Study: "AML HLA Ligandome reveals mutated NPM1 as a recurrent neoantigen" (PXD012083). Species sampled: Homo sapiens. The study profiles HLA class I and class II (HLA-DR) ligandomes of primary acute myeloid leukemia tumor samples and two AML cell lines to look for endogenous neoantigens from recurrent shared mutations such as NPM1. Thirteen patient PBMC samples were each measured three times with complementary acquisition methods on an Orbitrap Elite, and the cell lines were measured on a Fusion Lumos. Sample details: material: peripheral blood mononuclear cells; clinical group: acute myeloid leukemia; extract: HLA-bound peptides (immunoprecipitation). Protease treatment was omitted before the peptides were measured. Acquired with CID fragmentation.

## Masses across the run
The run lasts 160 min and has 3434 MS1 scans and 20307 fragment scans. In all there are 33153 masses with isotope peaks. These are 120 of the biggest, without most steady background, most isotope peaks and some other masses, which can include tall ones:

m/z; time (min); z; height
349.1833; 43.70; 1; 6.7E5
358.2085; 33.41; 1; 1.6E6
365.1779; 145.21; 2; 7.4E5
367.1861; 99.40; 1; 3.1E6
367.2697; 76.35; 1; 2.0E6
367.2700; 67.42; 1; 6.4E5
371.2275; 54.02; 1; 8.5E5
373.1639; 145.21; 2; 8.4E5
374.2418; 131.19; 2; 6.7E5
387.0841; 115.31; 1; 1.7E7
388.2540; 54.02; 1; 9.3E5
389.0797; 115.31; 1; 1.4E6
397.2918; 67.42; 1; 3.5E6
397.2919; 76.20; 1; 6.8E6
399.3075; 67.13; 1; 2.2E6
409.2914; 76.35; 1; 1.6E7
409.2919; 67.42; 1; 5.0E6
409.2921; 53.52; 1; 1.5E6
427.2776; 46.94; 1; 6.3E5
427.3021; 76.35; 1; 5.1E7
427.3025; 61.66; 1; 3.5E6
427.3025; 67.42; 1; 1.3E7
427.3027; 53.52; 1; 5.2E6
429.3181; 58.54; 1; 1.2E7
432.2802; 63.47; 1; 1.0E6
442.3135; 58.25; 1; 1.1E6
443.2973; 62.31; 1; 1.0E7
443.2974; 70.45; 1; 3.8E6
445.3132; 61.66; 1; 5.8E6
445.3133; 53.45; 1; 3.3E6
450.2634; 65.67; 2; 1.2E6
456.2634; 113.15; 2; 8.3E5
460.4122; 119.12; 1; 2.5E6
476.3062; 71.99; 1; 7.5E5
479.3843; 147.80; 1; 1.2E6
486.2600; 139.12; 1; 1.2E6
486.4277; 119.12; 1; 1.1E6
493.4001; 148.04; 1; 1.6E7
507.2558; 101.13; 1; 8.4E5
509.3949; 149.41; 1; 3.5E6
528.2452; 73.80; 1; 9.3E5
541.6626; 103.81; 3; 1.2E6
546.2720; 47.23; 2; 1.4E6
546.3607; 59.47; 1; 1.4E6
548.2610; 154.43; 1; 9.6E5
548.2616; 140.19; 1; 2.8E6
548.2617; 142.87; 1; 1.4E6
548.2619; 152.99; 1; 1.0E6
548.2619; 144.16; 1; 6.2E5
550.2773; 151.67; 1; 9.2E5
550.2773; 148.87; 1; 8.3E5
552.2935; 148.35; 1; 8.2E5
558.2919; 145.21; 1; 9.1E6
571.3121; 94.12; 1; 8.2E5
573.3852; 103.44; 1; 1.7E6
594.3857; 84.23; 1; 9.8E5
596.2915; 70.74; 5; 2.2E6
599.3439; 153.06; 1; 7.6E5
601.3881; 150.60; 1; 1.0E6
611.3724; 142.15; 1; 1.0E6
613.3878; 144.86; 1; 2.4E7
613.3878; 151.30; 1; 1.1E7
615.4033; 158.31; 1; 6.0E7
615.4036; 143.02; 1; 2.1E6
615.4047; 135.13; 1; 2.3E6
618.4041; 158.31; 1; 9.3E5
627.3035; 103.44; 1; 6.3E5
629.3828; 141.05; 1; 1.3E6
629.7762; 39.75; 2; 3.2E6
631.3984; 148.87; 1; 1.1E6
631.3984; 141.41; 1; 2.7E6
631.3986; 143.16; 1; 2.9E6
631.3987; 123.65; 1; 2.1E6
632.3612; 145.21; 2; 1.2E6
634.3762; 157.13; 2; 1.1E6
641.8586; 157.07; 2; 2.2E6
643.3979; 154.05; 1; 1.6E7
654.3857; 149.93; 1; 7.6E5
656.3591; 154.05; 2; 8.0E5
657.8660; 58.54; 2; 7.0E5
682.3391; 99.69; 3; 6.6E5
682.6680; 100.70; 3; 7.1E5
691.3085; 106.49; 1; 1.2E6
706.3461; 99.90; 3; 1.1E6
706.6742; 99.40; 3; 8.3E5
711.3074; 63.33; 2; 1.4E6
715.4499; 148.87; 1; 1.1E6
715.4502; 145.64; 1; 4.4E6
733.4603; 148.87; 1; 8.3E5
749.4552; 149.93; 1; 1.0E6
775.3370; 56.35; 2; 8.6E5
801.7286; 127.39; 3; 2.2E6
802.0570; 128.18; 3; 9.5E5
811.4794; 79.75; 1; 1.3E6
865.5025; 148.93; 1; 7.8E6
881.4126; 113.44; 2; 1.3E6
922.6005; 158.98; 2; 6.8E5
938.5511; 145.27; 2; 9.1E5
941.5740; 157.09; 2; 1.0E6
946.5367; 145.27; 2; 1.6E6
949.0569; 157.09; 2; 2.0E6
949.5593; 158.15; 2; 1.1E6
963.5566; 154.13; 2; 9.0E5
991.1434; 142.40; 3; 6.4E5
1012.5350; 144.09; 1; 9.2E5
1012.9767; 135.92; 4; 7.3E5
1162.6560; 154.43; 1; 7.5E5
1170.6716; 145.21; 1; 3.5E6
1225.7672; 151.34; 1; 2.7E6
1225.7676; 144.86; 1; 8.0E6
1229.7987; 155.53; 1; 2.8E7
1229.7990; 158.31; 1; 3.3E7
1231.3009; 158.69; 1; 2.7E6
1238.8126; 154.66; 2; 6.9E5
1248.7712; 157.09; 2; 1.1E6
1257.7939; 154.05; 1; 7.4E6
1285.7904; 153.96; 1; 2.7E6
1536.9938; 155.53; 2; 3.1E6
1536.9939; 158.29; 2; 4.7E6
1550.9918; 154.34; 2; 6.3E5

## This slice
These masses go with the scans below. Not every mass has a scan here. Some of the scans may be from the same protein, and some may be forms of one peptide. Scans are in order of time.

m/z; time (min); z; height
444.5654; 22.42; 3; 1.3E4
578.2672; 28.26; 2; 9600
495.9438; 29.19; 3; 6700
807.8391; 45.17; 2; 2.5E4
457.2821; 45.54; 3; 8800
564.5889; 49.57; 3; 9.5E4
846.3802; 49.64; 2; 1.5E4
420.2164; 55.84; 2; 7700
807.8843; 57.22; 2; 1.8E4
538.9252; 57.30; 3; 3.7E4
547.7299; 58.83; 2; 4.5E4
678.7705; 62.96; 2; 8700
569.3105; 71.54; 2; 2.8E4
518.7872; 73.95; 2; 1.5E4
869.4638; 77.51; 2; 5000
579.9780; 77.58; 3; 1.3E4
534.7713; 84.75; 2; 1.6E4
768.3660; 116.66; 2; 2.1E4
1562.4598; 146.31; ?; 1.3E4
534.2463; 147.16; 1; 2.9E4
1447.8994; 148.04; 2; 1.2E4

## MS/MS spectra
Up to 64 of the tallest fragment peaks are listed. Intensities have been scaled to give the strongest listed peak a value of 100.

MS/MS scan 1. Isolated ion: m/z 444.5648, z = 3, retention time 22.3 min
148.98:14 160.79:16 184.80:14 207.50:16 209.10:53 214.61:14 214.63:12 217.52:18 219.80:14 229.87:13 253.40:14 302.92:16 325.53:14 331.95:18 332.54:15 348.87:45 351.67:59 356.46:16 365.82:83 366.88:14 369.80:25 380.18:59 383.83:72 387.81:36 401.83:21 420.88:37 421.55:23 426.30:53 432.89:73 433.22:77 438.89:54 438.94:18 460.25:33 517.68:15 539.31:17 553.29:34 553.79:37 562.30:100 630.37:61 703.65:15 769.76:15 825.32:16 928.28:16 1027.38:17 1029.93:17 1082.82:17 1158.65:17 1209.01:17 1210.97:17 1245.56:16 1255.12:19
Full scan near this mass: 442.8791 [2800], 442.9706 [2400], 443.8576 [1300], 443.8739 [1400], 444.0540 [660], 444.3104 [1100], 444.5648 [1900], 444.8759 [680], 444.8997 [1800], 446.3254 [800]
Assigned peaks:
mz,ion
209.10,b2
351.67,b6++
380.18,b7++
420.88,y12+++
433.22,b4-H2O
438.89,p-NH3+++
460.25,y5
553.29,y11-H2O++
553.79,y11-NH3++
562.30,y11++
630.37,y7
Peptide: AHEINHGIGQAGK - 75%

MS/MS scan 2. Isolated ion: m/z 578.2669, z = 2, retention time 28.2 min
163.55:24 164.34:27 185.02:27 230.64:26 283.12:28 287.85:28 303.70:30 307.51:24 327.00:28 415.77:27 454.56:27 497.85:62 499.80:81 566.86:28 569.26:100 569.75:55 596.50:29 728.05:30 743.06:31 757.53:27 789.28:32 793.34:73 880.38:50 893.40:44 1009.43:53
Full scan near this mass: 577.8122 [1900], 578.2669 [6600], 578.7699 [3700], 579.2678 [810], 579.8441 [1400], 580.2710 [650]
Assigned peaks: no assignments
Peptide: not identified

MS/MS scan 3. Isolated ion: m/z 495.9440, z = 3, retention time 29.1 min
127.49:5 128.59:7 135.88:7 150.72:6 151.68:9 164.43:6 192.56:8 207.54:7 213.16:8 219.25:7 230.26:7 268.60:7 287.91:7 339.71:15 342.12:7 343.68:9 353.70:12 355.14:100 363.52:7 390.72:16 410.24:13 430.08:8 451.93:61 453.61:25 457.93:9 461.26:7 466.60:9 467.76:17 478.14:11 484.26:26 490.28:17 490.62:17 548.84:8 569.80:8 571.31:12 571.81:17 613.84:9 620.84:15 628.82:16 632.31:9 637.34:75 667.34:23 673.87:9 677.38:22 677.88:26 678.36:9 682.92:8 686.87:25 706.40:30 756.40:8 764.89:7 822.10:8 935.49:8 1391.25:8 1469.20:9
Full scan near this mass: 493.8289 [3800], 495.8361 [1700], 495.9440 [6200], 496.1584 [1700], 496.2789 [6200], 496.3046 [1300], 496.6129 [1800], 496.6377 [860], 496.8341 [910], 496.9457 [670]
Assigned peaks:
mz,ion
213.16,b2
353.70,b6++
390.72,y6++
410.24,b7++
467.76,b8++
490.28,p-NH3+++
628.82,y10-NH3++
637.34,y10++
667.34,y5
677.38,b11++
677.88,b11++ isotope
678.36,y11-NH3++
686.87,y11++
706.40,b6
Peptide: IVAREHIDKYKN - 99%

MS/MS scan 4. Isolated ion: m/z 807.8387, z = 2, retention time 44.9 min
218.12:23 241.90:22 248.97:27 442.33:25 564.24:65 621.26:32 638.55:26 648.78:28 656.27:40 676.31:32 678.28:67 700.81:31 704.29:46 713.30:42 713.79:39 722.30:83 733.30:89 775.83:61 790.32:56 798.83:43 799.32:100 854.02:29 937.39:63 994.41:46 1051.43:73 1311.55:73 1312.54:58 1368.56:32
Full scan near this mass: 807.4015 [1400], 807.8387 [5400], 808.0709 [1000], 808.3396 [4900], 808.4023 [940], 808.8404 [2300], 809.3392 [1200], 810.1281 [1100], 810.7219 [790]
Assigned peaks:
mz,ion
564.24,y6
621.26,y7
648.78,y14++
656.27,b13++
676.31,b7
678.28,y8
704.29,b15-H2O++
713.30,b15++
713.79,y15-NH3++
722.30,y15++
733.30,b16-NH3++
798.83,p-H2O++
799.32,p-NH3++
937.39,b9
994.41,b10
1051.43,b11
1311.55,b13
1368.56,b14
Peptide: GNFGGSRNM[+15.9949]GGPYGGGN - 99%

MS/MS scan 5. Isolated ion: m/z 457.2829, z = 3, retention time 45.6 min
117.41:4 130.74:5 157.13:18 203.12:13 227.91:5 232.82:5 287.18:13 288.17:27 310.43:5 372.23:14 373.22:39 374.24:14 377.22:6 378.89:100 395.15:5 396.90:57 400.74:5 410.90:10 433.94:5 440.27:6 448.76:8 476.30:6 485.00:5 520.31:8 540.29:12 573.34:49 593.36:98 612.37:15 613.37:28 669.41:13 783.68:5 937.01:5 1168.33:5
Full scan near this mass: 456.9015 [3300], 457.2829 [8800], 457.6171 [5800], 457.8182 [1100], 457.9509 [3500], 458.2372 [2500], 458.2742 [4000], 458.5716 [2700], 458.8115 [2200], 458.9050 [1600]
Assigned peaks:
mz,ion
157.13,a2
287.18,y5++
377.22,y3
476.30,y4
573.34,y5
593.36,y10++
612.37,b11++
669.41,b6
Peptide: AILRSQKPVMVK - 99%

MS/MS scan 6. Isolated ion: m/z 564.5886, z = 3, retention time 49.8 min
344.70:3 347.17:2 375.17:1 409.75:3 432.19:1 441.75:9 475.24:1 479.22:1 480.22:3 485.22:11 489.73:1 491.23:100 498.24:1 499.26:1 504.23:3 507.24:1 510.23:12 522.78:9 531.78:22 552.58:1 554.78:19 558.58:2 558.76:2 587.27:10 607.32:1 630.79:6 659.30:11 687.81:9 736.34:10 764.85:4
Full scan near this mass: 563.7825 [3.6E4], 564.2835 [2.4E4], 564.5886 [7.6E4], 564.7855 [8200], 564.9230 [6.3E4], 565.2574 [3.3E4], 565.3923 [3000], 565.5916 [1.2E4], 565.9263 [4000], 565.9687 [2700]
Assigned peaks:
mz,ion
347.17,a4
375.17,b4
432.19,b5
491.23,y16+++
510.23,y17+++
558.58,p-H2O+++
558.76,y11++
587.27,y12++
630.79,y13++
659.30,y14++
687.81,y15++
736.34,y16++
764.85,y17++
Peptide: YGPGGSGGSGGYGGRSRY - 90%

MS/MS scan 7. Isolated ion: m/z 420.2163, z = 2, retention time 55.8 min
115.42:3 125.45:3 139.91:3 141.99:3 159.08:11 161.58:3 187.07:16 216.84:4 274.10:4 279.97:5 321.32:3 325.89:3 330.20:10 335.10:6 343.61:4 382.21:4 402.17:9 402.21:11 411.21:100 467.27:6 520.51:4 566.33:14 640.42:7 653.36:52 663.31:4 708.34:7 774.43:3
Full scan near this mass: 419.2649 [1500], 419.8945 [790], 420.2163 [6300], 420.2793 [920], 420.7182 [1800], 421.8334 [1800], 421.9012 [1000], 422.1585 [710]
Assigned peaks:
mz,ion
159.08,a2
187.07,b2
274.10,b3
330.20,y3
411.21,p-H2O++
467.27,y4
566.33,y5
653.36,y6
708.34,b7
Peptide: DASVHPTL - 99%

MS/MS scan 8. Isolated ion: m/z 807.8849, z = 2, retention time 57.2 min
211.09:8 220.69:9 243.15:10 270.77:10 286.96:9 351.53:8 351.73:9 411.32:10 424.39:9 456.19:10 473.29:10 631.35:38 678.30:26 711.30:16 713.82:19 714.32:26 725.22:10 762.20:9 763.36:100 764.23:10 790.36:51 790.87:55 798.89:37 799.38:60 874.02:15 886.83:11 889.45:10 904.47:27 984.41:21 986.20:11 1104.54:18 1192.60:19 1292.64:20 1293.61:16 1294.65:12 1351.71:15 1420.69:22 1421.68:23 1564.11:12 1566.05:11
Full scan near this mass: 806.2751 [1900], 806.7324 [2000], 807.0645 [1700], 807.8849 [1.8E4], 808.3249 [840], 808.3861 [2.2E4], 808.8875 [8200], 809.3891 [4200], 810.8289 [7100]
Assigned peaks:
mz,ion
473.29,y5
631.35,y7
678.30,b13++
711.30,b7
713.82,b14++
714.32,b14++ isotope
763.36,b15++
798.89,p-H2O++
799.38,p-NH3++
904.47,y9
984.41,b9
1104.54,y11
1292.64,y13
1420.69,y14
Peptide: GHQTSAESWGTGRAVA - 99%

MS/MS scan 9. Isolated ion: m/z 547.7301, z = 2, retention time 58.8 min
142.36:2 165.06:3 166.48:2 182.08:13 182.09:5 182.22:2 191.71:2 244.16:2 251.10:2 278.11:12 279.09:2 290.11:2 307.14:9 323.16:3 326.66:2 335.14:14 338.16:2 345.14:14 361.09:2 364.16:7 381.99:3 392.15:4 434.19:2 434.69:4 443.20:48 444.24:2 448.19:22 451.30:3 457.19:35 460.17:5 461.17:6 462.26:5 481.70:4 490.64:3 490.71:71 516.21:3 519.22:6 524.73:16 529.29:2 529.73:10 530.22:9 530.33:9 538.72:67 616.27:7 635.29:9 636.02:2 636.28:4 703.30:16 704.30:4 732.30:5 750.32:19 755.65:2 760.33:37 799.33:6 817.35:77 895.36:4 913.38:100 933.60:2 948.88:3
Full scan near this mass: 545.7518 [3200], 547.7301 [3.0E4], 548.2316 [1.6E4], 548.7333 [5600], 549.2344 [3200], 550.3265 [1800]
Assigned peaks:
mz,ion
278.11,b3
307.14,a4
335.14,b4
345.14,y2
364.16,a5
392.15,b5
448.19,b9-H2O++
457.19,b9++
460.17,y3
461.17,b6-H2O
481.70,y8-H2O++
490.71,y8++
519.22,y9++
538.72,p-H2O++
616.27,y4
635.29,b7
703.30,y5
732.30,b8-H2O
750.32,b8
760.33,y6
799.33,y7-H2O
817.35,y7
895.36,b9-H2O
913.38,b9
Peptide: GGYGGSRDYY - 99%

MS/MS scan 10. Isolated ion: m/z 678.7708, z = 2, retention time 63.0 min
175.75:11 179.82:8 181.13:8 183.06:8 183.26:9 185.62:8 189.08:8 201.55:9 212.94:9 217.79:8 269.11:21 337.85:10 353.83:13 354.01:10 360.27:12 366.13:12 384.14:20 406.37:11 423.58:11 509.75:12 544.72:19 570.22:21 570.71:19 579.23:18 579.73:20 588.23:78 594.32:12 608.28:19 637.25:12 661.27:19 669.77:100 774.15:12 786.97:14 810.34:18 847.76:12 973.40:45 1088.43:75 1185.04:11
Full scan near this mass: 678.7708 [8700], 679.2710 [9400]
Assigned peaks:
mz,ion
269.11,y2
366.13,y3-H2O
384.14,y3
544.72,b10++
579.23,b11-H2O++
579.73,b11-NH3++
588.23,b11++
608.28,b6
669.77,p-H2O++
810.34,b8
973.40,b9
1088.43,b10
Peptide: SGGSYRDSYDSY - 90%

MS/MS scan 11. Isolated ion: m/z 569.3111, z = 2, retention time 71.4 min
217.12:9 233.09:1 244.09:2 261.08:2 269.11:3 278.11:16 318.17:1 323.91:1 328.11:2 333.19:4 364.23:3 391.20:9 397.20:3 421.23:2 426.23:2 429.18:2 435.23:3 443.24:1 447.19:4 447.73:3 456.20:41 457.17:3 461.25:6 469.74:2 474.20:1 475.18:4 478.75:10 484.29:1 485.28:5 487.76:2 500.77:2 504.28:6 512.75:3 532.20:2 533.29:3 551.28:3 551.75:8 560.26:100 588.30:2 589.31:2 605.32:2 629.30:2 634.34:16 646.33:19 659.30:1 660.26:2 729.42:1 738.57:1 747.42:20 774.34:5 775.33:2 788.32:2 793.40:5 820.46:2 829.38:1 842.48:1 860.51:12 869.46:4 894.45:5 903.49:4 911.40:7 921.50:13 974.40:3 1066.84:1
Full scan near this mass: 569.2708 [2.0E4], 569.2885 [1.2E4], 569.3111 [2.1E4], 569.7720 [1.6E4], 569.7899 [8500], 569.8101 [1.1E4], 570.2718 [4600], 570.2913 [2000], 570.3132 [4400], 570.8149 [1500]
Assigned peaks:
mz,ion
217.12,y2
261.08,b2-NH3
278.11,b2
318.17,y3
391.20,b3
461.25,b8++
500.77,b9-H2O++
504.28,b4
533.29,y5
588.30,b5-NH3
605.32,b5
634.34,y6
729.42,y7-H2O
747.42,y7
820.46,b7
860.51,y8
903.49,b8-H2O
921.50,b8
Peptide: YNILTKSTPT - 99%

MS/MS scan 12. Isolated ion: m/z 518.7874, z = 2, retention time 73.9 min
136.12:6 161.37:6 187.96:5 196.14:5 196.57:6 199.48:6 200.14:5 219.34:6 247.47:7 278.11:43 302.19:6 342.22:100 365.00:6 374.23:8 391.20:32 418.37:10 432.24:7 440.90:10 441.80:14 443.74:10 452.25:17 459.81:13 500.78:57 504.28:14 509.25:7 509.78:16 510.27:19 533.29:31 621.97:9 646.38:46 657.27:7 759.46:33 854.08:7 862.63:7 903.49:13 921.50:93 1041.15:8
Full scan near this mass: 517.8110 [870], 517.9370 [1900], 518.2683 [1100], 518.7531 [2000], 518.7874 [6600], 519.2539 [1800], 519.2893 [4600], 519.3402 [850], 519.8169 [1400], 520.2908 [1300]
Against scan 11, this peptide measures about 101.05 Da lighter. The peaks in common include that scan's b2, b3, b4 and b8. Moved by the same mass: scan 11's y5 to 432.24 (y4 here), y6 to 533.29 (y5 here), y7 to 646.38 (y6 here), y8 to 759.46 (y7 here).
Assigned peaks:
mz,ion
278.11,b2
391.20,b3
432.24,y4
452.25,b8-H2O++
504.28,b4
509.78,p-H2O++
510.27,p-NH3++
533.29,y5
646.38,y6
759.46,y7
903.49,b8-H2O
921.50,b8
Peptide: YNILTKSTP - 99%

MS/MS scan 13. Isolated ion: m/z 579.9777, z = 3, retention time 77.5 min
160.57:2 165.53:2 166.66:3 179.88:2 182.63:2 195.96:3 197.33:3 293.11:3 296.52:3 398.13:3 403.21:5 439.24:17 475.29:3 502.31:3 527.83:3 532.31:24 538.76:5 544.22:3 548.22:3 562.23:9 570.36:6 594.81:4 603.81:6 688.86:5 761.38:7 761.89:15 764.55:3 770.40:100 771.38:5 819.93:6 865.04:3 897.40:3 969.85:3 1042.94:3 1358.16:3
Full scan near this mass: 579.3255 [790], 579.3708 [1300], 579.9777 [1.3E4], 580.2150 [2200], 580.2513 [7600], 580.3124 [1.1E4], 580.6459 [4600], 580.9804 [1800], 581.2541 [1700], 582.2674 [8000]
Assigned peaks:
mz,ion
293.11,internal-YE
475.29,y4
532.31,y5
538.76,b9-NH3++
594.81,b10-H2O++
603.81,b10++
688.86,y12++
761.38,y13-H2O++
770.40,y13++
819.93,y14++
Peptide: VVYENMKQTLGVTQK - 90%

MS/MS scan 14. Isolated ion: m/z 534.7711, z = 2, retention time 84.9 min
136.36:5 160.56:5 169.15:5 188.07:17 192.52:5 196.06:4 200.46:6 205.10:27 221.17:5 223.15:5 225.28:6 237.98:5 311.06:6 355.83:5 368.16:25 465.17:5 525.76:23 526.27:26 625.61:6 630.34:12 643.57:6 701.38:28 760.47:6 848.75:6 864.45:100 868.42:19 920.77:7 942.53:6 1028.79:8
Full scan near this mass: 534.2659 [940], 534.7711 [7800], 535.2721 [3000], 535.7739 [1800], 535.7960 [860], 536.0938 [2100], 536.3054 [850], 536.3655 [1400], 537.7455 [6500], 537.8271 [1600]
Assigned peaks:
mz,ion
205.10,y1
368.16,y2
630.34,b6
701.38,b7
864.45,b8
868.42,y7
Peptide: ISEKTAAYW - 98%

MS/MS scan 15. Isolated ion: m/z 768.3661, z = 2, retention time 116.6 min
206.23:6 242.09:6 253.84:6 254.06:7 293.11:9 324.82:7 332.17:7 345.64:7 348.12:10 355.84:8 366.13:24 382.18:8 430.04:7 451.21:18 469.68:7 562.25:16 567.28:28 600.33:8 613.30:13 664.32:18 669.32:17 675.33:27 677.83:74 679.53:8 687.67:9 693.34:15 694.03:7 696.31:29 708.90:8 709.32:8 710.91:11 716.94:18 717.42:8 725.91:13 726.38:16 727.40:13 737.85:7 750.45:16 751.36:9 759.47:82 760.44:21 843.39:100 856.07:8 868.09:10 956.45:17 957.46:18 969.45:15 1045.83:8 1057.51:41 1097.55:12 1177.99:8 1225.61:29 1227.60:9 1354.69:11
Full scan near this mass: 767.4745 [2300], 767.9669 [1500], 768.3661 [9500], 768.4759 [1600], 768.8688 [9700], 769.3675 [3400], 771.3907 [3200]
Assigned peaks:
mz,ion
293.11,y2-H2O
348.12,b3-H2O
366.13,b3
562.25,b5-H2O
567.28,y4
613.30,b10++
669.32,b11-NH3++
675.33,b6-H2O
677.83,b11++
693.34,b6
696.31,y5
843.39,y6
956.45,y7
957.46,y7 isotope
969.45,b8
1057.51,y8
1097.55,b9
1225.61,b10
Peptide: YSDITIFEKQEY - 99%

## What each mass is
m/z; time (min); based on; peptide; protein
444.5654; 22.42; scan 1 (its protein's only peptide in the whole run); AHEINHGIGQAGK (uncertain); SBSN, if the peptide is right (rests on one peptide)
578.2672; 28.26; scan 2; no label; -
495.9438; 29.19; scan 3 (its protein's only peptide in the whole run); IVAREHIDKYKN; ACADM (rests on one peptide)
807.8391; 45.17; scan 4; GNFGGSRNM[+15.9949]GGPYGGGN; HNRNPA2B1
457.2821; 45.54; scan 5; AILRSQKPVMVK; RPL28
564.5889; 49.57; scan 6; YGPGGSGGSGGYGGRSRY; HNRNPA2B1
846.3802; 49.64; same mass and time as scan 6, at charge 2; YGPGGSGGSGGYGGRSRY; HNRNPA2B1
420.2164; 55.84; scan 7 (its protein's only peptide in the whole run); DASVHPTL; CCZ1 (rests on one peptide)
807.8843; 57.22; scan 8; GHQTSAESWGTGRAVA; RPL4
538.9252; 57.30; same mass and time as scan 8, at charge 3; GHQTSAESWGTGRAVA; RPL4
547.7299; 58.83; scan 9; GGYGGSRDYY; CIRBP
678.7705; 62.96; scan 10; SGGSYRDSYDSY; CIRBP
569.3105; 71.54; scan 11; YNILTKSTPT; SCPEP1
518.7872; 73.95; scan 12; YNILTKSTP; SCPEP1
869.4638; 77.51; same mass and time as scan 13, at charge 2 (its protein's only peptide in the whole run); VVYENMKQTLGVTQK; SLC25A24 (rests on one peptide)
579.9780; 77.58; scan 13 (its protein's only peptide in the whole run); VVYENMKQTLGVTQK; SLC25A24 (rests on one peptide)
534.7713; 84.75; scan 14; ISEKTAAYW; DPYD
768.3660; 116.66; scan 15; YSDITIFEKQEY; DPYD
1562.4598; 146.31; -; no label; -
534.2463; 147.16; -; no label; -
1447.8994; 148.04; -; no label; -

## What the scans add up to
- Scans 4 and 6: 2 peptides of Heterogeneous nuclear ribonucleoproteins A2/B1 (HNRNPA2B1, P22626). These scans cover residues 319-353 of its 353 residues.
- Scans 9 and 10: 2 peptides of Cold-inducible RNA-binding protein (CIRBP, Q14011). These scans cover residues 133-142 and 156-167 of its 172 residues.
- Scans 11 and 12: 2 peptides of Retinoid-inducible serine carboxypeptidase (SCPEP1, Q9HB40). These scans cover residues 270-279 of its 452 residues.
- Scans 14 and 15: 2 peptides of Dihydropyrimidine dehydrogenase [NADP(+)] (DPYD, Q12882). These scans cover residues 211-222 and 613-621 of its 1025 residues.